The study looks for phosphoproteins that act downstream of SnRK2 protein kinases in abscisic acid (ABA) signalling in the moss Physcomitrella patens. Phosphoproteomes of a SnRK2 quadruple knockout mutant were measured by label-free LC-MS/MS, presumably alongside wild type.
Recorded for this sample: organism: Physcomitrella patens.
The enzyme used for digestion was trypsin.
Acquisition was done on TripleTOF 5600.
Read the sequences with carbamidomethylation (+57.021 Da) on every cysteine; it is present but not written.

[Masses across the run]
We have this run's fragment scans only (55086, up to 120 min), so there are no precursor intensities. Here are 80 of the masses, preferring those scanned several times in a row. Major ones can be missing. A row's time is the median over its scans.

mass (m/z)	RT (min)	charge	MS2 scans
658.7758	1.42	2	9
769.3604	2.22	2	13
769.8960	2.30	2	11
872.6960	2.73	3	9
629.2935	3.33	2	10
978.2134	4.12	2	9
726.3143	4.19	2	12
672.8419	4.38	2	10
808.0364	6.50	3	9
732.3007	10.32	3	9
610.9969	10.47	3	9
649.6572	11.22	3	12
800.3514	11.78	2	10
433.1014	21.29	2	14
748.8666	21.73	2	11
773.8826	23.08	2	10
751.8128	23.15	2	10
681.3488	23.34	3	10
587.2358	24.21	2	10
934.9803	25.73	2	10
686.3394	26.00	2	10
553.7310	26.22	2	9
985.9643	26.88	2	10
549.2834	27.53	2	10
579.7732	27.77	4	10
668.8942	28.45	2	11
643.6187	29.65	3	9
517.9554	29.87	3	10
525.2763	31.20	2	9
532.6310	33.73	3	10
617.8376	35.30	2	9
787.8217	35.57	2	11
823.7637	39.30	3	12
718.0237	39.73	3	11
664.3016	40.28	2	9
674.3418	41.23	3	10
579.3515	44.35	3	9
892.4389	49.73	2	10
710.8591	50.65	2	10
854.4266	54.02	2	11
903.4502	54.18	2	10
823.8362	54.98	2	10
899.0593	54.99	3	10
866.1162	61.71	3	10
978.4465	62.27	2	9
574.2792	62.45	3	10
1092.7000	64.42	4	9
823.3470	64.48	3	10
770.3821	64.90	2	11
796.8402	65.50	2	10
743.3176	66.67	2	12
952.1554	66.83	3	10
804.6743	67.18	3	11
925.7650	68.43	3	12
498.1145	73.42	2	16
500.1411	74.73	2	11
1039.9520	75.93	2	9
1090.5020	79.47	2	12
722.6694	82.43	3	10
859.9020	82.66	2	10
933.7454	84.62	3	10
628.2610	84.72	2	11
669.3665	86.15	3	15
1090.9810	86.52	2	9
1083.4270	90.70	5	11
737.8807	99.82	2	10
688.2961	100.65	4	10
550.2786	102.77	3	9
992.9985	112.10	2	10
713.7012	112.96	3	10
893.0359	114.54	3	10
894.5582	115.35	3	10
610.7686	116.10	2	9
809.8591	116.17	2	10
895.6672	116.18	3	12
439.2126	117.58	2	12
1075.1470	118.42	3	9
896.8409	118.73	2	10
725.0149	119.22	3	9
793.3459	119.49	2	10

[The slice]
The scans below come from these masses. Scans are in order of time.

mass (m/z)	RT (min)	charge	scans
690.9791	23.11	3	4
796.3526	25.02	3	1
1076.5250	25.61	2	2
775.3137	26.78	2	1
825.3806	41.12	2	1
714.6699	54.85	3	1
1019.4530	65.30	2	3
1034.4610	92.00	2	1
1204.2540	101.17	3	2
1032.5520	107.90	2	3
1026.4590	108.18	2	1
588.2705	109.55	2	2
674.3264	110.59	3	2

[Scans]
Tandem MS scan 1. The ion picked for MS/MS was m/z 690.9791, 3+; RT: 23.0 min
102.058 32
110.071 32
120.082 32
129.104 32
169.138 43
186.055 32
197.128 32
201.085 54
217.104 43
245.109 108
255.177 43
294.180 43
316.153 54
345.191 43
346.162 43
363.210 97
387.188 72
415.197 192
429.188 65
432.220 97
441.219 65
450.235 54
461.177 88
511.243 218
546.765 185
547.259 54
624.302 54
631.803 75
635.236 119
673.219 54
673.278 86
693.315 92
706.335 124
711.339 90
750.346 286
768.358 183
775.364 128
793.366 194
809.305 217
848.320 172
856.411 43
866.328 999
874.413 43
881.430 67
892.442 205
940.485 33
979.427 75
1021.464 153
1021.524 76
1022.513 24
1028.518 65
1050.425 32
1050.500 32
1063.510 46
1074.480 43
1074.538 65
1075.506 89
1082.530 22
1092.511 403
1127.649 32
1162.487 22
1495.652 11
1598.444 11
Peaks accounted for:
* 110.071 = immonium H
* 120.082 = immonium F
* 129.104 = y1-H2O
* 197.128 = int(PV)
* 201.085 = int(EA)
* 294.180 = y2
* 387.188 = int(SVEA)
* 441.219 = y9-H3PO4++
* 450.235 = y4-H3PO4
* 461.177 = y3
* 511.243 = b9++
* 546.765 = b10++
* 624.302 = y6-H3PO4
* 631.803 = b12++
* 635.236 = y5
* 706.335 = b6
* 711.339 = y7-H3PO4
* 768.358 = y8-H3PO4
* 775.364 = b7-H2O
* 793.366 = b7
* 809.305 = y7
* 848.320 = y8-H2O
* 866.328 = y8
* 874.413 = b8-H2O
* 881.430 = y9-H3PO4
* 892.442 = b8
* 979.427 = y9
* 1021.464 = b9
* 1028.518 = b10-CH4SO
* 1075.506 = b10-NH3
* 1092.511 = b10
* 1162.487 = y11-NH3
ID: QHPM(ox)PVSVEAIGSSSSS(ph)FK
Match confidence: 0.80
Close rivals: QHPM(ox)PVSVEAIGSSSS(ph)SFK, 0.15

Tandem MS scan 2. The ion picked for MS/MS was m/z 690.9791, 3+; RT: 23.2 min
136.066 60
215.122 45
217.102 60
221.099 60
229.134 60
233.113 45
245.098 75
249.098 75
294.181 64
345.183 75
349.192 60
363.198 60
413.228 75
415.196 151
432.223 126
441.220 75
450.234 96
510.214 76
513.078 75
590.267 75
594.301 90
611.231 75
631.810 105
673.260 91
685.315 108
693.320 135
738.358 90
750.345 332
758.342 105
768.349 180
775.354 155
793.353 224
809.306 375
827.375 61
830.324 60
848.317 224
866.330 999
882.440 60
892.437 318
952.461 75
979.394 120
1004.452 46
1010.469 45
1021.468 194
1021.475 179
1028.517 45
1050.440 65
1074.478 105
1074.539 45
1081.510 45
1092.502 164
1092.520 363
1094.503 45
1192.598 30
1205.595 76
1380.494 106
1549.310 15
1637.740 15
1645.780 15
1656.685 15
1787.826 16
Peaks accounted for:
* 249.098 = b2-NH3
* 294.181 = y2
* 363.198 = y3-H3PO4
* 441.220 = y9-H3PO4++
* 450.234 = y4-H3PO4
* 510.214 = b4
* 594.301 = b11-H2O++
* 631.810 = b12++
* 685.315 = prec-NH3+++
* 768.349 = y8-H3PO4
* 775.354 = b7-H2O
* 793.353 = b7
* 809.306 = y7
* 848.317 = y8-H2O
* 866.330 = y8
* 892.437 = b8
* 952.461 = y10-H3PO4
* 979.394 = y9
* 1004.452 = b9-NH3
* 1021.475 = b9
* 1028.517 = b10-CH4SO
* 1050.440 = y10
* 1081.510 = y11-H3PO4
* 1092.520 = b10
* 1205.595 = b11
* 1787.826 = y17-H2O
ID: QHPM(ox)PVSVEAIGSSSSS(ph)FK
Match confidence: 0.75
Close rivals: QHPM(ox)PVSVEAIGSSSS(ph)SFK, 0.15

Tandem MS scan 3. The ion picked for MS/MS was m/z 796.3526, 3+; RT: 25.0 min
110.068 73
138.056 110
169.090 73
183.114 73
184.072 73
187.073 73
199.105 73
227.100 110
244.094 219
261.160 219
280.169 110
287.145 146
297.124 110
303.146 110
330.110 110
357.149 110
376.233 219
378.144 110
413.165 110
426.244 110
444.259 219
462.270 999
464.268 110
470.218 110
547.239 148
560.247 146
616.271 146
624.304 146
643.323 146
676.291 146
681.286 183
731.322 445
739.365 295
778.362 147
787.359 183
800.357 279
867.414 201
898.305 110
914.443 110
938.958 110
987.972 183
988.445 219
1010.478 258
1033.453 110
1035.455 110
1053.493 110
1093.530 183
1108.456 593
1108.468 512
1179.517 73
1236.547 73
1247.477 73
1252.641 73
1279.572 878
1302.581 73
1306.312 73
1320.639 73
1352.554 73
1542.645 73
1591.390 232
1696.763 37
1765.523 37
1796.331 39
Peaks accounted for:
* 187.073 = b2
* 244.094 = int(ADG)
* 261.160 = y2
* 413.165 = b4
* 547.239 = y5
* 616.271 = y6-H3PO4
* 676.291 = y13++
* 800.357 = y8-H3PO4
* 938.958 = y20-H3PO4++
* 987.972 = y20++
* 1010.478 = y10-H3PO4
* 1108.468 = y10
* 1179.517 = y11
* 1236.547 = y12
* 1279.572 = b14
ID: ADPEPPSASIADGAPLSPS(ph)NGDNK
Match confidence: 0.60
Close rivals: ADPEPPSASIADGAPLS(ph)PSNGDNK, 0.25

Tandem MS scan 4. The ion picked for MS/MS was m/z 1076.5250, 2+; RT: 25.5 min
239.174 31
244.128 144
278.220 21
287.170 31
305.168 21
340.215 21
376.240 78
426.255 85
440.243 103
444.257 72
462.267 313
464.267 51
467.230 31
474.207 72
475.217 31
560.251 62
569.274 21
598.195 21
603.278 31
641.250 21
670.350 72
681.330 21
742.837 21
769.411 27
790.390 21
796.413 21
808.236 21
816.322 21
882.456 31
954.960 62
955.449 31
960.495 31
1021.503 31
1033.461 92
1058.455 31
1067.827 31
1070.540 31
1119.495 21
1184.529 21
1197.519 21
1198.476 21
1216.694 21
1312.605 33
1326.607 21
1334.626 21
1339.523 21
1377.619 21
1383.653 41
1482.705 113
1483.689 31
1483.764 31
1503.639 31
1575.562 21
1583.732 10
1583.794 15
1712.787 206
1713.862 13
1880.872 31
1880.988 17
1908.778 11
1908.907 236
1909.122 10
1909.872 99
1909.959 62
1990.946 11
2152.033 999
Peaks accounted for:
* 244.128 = y3
* 440.243 = y5
* 670.350 = y7
* 769.411 = y8
* 954.960 = b18++
* 955.449 = y19++
* 1070.540 = y11
* 1312.605 = b12
* 1383.653 = b13
* 1482.705 = b14
* 1583.732 = b15
* 1712.787 = b16
* 1908.907 = b18
* 2152.033 = prec
ID: IERPVGDDAETEAVTEPVPGA
Match confidence: 0.90

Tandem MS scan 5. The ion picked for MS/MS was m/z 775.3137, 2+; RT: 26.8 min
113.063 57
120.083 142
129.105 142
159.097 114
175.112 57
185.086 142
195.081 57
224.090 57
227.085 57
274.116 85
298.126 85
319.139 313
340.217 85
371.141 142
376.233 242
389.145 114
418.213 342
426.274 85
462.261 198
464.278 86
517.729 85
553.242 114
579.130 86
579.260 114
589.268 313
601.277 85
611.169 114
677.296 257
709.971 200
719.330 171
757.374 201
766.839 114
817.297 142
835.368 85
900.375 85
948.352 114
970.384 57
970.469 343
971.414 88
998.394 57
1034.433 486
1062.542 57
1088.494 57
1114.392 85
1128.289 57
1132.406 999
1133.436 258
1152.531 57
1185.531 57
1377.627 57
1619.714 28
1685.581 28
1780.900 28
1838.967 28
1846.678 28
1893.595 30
Peaks accounted for:
* 120.083 = immonium F
* 319.139 = b3
* 418.213 = b4
* 517.729 = y10-H3PO4++
* 553.242 = y5
* 817.297 = y7
* 1034.433 = y10-H3PO4
* 1114.392 = y10-H2O
* 1132.406 = y10
ID: GNFVPSMPS(ph)M(ox)GSSR
Match confidence: 0.75
Close rivals: GNFVPSMPSM(ox)GS(ph)SR, 0.05; GNFVPSMPSM(ox)GSS(ph)R, 0.05

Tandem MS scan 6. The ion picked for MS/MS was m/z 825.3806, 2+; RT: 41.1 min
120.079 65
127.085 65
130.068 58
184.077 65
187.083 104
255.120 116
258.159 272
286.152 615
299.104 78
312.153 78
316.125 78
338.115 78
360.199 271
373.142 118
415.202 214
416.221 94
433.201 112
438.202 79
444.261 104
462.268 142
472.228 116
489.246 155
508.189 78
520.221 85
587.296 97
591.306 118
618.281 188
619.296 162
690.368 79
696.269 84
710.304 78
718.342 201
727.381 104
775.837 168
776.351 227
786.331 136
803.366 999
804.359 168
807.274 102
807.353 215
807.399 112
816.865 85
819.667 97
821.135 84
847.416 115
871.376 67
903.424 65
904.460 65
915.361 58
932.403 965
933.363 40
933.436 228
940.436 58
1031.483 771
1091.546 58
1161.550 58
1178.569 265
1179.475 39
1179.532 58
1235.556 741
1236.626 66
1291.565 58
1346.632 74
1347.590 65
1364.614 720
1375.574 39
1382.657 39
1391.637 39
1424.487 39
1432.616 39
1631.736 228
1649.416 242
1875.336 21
Peaks accounted for:
* 120.079 = immonium F
* 258.159 = a2
* 286.152 = b2
* 360.199 = y3
* 415.202 = b3
* 472.228 = b4
* 489.246 = y4
* 520.221 = int(WEGF)
* 618.281 = y5
* 619.296 = b5
* 718.342 = b6
* 775.837 = y13++
* 786.331 = y7-NH3
* 803.366 = y7
* 816.865 = prec-NH3++
* 932.403 = y8
* 1031.483 = y9
* 1235.556 = y11
* 1347.590 = y12-NH3
* 1364.614 = y12
ID: VWEGFVEGQEEANR
Match confidence: 0.99

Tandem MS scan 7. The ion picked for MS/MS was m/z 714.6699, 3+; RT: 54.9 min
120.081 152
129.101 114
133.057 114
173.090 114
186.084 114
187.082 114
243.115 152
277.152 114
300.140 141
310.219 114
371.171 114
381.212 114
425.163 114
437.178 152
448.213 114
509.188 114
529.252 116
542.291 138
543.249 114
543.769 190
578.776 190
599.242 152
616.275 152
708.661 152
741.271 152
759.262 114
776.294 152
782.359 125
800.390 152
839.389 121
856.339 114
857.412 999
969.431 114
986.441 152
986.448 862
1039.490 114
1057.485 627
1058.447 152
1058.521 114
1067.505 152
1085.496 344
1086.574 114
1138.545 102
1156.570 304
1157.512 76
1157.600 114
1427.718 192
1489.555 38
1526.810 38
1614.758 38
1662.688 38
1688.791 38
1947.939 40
Peaks accounted for:
* 120.081 = immonium F
* 129.101 = y1-H2O
* 173.090 = int(TA)
* 277.152 = y2-NH3
* 371.171 = int(CPI)
* 381.212 = y3
* 529.252 = y10++
* 578.776 = y11++
* 599.242 = b7-NH3
* 616.275 = b7
* 708.661 = prec-H2O+++
* 759.262 = b8-NH3
* 776.294 = b8
* 800.390 = y7
* 839.389 = y8-H2O
* 856.339 = b9-NH3
* 857.412 = y8
* 969.431 = y9-NH3
* 986.441 = b10
* 986.448 = y9
* 1039.490 = y10-H2O
* 1057.485 = y10
* 1067.505 = b11-H2O
* 1085.496 = b11
* 1138.545 = b12-H2O
* 1156.570 = y11
ID: GSGTANQCPIVAEGSGQFSFK
Match confidence: 0.90

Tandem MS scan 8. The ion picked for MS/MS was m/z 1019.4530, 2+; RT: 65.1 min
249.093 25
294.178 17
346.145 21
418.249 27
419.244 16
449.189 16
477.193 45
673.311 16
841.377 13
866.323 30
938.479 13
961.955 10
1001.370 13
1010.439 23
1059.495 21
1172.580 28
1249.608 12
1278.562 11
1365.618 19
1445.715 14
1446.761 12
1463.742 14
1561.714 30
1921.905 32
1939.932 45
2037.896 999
Peaks accounted for:
* 249.093 = b2
* 294.178 = y2
* 346.145 = b3
* 477.193 = b4
* 673.311 = b6
* 866.323 = y8
* 1010.439 = prec-H2O++
* 1059.495 = b10
* 1172.580 = b11
* 1278.562 = y12
* 1365.618 = y13
* 1463.742 = y15-H3PO4
* 1561.714 = y15
* 2037.896 = prec
ID: (pyro)-QHPMPVSVEAIGSSSSS(ph)FK
Match confidence: 0.20
Close rivals: (pyro)-QHPMPVSVEAIGSSS(ph)SSFK, 0.20; (pyro)-QHPMPVSVEAIGSS(ph)SSSFK, 0.15; (pyro)-QHPMPVSVEAIGSSSS(ph)SFK, 0.15

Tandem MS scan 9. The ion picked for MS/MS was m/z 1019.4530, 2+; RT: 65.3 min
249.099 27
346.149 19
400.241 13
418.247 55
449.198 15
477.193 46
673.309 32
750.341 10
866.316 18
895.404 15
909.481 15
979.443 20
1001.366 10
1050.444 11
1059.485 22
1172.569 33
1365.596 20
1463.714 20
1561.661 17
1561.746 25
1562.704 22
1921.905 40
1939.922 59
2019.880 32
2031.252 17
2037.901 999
Peaks accounted for:
* 249.099 = b2
* 346.149 = b3
* 449.198 = a4
* 477.193 = b4
* 673.309 = b6
* 866.316 = y8
* 895.404 = y17++
* 1050.444 = y10
* 1059.485 = b10
* 1172.569 = b11
* 1365.596 = y13
* 1463.714 = y15-H3PO4
* 2037.901 = prec
ID: (pyro)-QHPMPVSVEAIGSSSS(ph)SFK
Match confidence: 0.20
Close rivals: (pyro)-QHPMPVSVEAIGSSSSS(ph)FK, 0.20; (pyro)-QHPMPVSVEAIGSSS(ph)SSFK, 0.15; (pyro)-QHPMPVSVEAIGSS(ph)SSSFK, 0.15

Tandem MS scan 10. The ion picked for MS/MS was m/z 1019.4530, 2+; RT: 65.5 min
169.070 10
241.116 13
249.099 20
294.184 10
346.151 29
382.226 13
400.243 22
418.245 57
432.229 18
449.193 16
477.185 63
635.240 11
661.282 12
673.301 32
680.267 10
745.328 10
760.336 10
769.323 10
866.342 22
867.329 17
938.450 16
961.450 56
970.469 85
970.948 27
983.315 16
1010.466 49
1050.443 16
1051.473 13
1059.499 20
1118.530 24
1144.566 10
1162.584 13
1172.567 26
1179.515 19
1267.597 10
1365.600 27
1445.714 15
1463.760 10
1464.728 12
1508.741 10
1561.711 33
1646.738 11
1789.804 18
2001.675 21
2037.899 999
Peaks accounted for:
* 249.099 = b2
* 294.184 = y2
* 346.151 = b3
* 449.193 = a4
* 477.185 = b4
* 635.240 = y5
* 673.301 = b6
* 760.336 = b7
* 866.342 = y8
* 970.469 = prec-H3PO4++
* 1010.466 = prec-H2O++
* 1050.443 = y10
* 1059.499 = b10
* 1172.567 = b11
* 1179.515 = y11
* 1267.597 = y13-H3PO4
* 1365.600 = y13
* 1463.760 = y15-H3PO4
* 1561.711 = y15
* 1646.738 = b17-H3PO4
* 1789.804 = y17
* 2037.899 = prec
ID: (pyro)-QHPMPVSVEAIGSSSSS(ph)FK
Match confidence: 0.35
Close rivals: (pyro)-QHPMPVSVEAIGSSS(ph)SSFK, 0.30; (pyro)-QHPMPVSVEAIGSSSS(ph)SFK, 0.25

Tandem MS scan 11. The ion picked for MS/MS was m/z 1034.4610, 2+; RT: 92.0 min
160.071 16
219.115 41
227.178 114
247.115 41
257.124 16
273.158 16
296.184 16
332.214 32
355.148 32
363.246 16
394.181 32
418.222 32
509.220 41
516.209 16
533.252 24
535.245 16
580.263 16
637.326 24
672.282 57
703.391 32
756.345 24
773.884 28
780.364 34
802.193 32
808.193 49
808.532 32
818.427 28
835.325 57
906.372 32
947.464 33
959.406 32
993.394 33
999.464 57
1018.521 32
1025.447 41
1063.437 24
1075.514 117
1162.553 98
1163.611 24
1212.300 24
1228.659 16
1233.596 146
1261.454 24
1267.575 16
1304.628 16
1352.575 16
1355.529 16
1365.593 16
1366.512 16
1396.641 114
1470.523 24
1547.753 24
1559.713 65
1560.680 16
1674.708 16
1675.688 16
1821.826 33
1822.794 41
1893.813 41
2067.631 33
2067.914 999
Peaks accounted for:
* 219.115 = a2
* 247.115 = b2
* 394.181 = b3
* 672.282 = b5
* 703.391 = y5
* 780.364 = y13++
* 818.427 = y6
* 835.325 = b6
* 906.372 = b7
* 947.464 = y7
* 993.394 = b8
* 1025.447 = prec-H2O++
* 1075.514 = y9
* 1162.553 = y10
* 1233.596 = y11
* 1396.641 = y12
* 1559.713 = y13
* 1674.708 = y14
* 1821.826 = y15
* 1893.813 = b16
* 2067.914 = prec
ID: M(ox)VFDYYASGAEDQWTLR
Match confidence: 0.99

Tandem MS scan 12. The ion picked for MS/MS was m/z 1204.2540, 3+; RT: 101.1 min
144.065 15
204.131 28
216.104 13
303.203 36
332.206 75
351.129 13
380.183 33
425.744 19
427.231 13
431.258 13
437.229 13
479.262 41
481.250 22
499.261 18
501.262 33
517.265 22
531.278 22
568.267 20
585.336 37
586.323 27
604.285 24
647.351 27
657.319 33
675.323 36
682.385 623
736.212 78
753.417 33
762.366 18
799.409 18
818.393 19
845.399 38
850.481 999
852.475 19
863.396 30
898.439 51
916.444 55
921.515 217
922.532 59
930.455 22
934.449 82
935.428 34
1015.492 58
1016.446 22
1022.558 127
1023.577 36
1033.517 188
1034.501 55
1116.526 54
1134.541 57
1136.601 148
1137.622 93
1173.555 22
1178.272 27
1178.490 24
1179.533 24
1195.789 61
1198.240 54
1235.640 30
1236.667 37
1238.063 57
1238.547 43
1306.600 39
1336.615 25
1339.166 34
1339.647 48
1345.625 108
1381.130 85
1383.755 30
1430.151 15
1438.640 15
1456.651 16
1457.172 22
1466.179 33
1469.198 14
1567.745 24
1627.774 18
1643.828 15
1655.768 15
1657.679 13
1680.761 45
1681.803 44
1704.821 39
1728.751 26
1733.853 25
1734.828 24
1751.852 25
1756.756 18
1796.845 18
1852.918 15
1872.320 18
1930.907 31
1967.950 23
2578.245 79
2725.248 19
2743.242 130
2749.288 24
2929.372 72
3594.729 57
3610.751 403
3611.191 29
Peaks accounted for:
* 204.131 = y2
* 303.203 = y3
* 425.744 = y10++
* 431.258 = y5
* 479.262 = int(PPGGAV)
* 499.261 = b6-H2O
* 517.265 = b6
* 585.336 = y7
* 604.285 = b7
* 657.319 = b8-H2O
* 675.323 = b8
* 682.385 = y8
* 753.417 = y9
* 762.366 = b9
* 845.399 = b10-H2O
* 850.481 = y10
* 863.396 = b10
* 916.444 = b11-H2O
* 921.515 = y11
* 930.455 = y19++
* 934.449 = b11
* 1015.492 = b12-H2O
* 1022.558 = y12
* 1033.517 = b12
* 1136.601 = y13
* 1173.555 = b14-H2O
* 1198.240 = prec-H2O+++
* 1306.600 = b15
* 1339.166 = y27++
* 1567.745 = b17
* 1643.828 = y17
* 1733.853 = b19-H2O
* 1734.828 = b19-NH3
* 1751.852 = b19
* 1852.918 = b20
* 1930.907 = y20
* 1967.950 = b21
* 2578.245 = y26
* 2743.242 = b28-H2O
* 2929.372 = b30
* 3610.751 = prec
ID: AGSTSLSASTAVTGDNFLATDCTFVNTAPAPPGGAVGK
Match confidence: 0.99

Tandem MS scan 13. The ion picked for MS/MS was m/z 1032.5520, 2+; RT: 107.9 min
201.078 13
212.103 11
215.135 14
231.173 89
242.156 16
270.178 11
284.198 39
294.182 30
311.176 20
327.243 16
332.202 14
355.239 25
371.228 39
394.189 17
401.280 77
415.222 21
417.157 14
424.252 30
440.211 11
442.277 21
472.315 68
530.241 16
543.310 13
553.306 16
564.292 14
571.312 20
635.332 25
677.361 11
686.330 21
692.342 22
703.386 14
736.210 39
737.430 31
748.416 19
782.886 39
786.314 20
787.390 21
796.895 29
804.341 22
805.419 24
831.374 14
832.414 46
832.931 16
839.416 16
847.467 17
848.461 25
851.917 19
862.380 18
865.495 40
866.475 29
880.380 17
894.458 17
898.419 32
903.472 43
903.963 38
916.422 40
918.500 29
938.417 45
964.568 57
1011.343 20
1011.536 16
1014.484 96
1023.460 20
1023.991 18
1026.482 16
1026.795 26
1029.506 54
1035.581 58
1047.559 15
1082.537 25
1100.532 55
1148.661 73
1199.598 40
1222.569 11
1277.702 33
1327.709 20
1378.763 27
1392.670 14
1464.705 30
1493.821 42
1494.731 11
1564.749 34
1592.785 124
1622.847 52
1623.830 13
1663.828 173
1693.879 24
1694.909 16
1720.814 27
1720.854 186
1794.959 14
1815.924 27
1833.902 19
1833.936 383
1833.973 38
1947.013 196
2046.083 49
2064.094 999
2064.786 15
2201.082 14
Peaks accounted for:
* 231.173 = y2
* 270.178 = b3
* 284.198 = int(LAV)
* 371.228 = b4
* 401.280 = y4
* 424.252 = b5-H2O
* 472.315 = y5
* 543.310 = a6
* 553.306 = b6-H2O
* 571.312 = b6
* 686.330 = b7
* 737.430 = y8
* 787.390 = b8
* 796.895 = b16++
* 832.414 = b17++
* 848.461 = y9-NH3
* 851.917 = b18-H2O++
* 865.495 = y9
* 898.419 = b9-H2O
* 916.422 = b9
* 964.568 = y10
* 1029.506 = b10
* 1035.581 = y11
* 1082.537 = b11-H2O
* 1100.532 = b11
* 1148.661 = y12
* 1199.598 = b12
* 1277.702 = y13
* 1378.763 = y14
* 1464.705 = b14
* 1493.821 = y15
* 1592.785 = b16
* 1622.847 = y16
* 1663.828 = b17
* 1693.879 = y17
* 1720.854 = b18
* 1794.959 = y18
* 1815.924 = b19-H2O
* 1833.936 = b19
* 1947.013 = b20
* 2064.094 = prec
ID: GVITAEDTELAVQHGAAGIIV
Match confidence: 0.99

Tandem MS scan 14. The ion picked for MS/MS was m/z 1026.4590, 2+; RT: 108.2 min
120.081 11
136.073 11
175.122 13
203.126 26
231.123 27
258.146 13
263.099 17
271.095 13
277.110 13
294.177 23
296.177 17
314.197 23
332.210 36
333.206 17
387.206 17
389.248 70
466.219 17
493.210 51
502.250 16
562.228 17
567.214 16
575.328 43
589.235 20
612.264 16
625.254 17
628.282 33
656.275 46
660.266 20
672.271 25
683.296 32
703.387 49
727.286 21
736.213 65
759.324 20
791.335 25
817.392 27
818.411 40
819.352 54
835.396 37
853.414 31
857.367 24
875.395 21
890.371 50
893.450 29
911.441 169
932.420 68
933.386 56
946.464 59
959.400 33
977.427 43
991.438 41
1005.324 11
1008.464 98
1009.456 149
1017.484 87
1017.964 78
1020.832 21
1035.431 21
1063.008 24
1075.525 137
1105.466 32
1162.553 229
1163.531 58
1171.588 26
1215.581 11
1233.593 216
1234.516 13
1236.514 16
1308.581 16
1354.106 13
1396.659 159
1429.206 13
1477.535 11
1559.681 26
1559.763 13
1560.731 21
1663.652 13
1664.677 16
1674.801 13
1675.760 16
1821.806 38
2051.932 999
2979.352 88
Against scan 11, the neutral mass is about 16.00 Da lighter. Shared peaks include that scan's y5, y6, y9, y10, y11, y12 and y15. Moved by the same mass: that scan's b5 to 656.275, b7 to 890.371.
Peaks accounted for:
* 120.081 = immonium F
* 136.073 = immonium Y
* 175.122 = y1
* 389.248 = y3
* 493.210 = b4
* 575.328 = y4
* 628.282 = a5
* 656.275 = b5
* 703.387 = y5
* 818.411 = y6
* 819.352 = b6
* 890.371 = b7
* 959.400 = b8-H2O
* 1017.964 = prec-NH3++
* 1075.525 = y9
* 1105.466 = b10
* 1162.553 = y10
* 1215.581 = y11-H2O
* 1233.593 = y11
* 1234.516 = b11
* 1396.659 = y12
* 1663.652 = b14
* 1821.806 = y15
ID: MVFDYYASGAEDQWTLR
Match confidence: 0.99

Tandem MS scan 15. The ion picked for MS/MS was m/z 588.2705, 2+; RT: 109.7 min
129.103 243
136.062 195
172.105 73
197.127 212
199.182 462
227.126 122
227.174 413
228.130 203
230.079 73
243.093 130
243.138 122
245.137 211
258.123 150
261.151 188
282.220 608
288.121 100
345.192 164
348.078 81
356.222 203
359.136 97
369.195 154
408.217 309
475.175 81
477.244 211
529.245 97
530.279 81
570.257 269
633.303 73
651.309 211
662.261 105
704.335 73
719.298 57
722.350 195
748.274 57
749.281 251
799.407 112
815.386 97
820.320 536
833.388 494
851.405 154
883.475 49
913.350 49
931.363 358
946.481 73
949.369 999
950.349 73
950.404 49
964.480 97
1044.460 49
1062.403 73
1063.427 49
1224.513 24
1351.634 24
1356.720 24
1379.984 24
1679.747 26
Peaks accounted for:
* 199.182 = a2
* 227.174 = b2
* 261.151 = y3
* 356.222 = b3
* 408.217 = y4
* 477.244 = y5-H3PO4
* 651.309 = y7-H3PO4
* 662.261 = y6
* 722.350 = y8-H3PO4
* 749.281 = y7
* 820.320 = y8
* 851.405 = y9-H3PO4
* 931.363 = y9-H2O
* 949.369 = y9
* 964.480 = y10-H3PO4
* 1044.460 = y10-H2O
ID: ILEASSS(ph)FKGG
Match confidence: 0.90
Close rivals: ILEASS(ph)SFKGG, 0.10

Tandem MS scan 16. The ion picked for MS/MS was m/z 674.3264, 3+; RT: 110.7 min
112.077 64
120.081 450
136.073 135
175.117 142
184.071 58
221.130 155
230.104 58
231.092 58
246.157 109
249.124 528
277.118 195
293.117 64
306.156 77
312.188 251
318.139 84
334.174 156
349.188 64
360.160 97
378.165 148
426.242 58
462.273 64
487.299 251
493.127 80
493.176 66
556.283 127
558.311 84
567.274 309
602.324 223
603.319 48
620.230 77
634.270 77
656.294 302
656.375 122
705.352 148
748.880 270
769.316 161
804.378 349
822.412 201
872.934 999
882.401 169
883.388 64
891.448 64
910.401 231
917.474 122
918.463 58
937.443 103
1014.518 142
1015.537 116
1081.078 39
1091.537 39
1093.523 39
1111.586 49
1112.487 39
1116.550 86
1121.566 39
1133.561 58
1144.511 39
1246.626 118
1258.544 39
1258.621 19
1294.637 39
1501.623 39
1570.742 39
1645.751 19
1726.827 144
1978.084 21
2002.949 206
Peaks accounted for: no assignments
ID: unidentified

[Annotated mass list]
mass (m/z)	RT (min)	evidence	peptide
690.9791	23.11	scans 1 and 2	QHPM(ox)PVSVEAIGSSSSS(ph)FK (site uncertain)
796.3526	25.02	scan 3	ADPEPPSASIADGAPLSPS(ph)NGDNK (site uncertain)
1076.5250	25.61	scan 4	IERPVGDDAETEAVTEPVPGA
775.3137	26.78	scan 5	GNFVPSMPS(ph)M(ox)GSSR (site uncertain)
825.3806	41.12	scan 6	VWEGFVEGQEEANR
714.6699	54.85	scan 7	GSGTANQCPIVAEGSGQFSFK
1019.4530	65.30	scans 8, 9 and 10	(pyro)-QHPMPVSVEAIGSSSSS(ph)FK (site uncertain)
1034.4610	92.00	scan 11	M(ox)VFDYYASGAEDQWTLR
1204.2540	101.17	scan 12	AGSTSLSASTAVTGDNFLATDCTFVNTAPAPPGGAVGK
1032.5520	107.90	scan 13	GVITAEDTELAVQHGAAGIIV
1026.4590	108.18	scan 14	MVFDYYASGAEDQWTLR
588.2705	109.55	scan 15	ILEASSS(ph)FKGG (site uncertain)
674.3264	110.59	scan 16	no label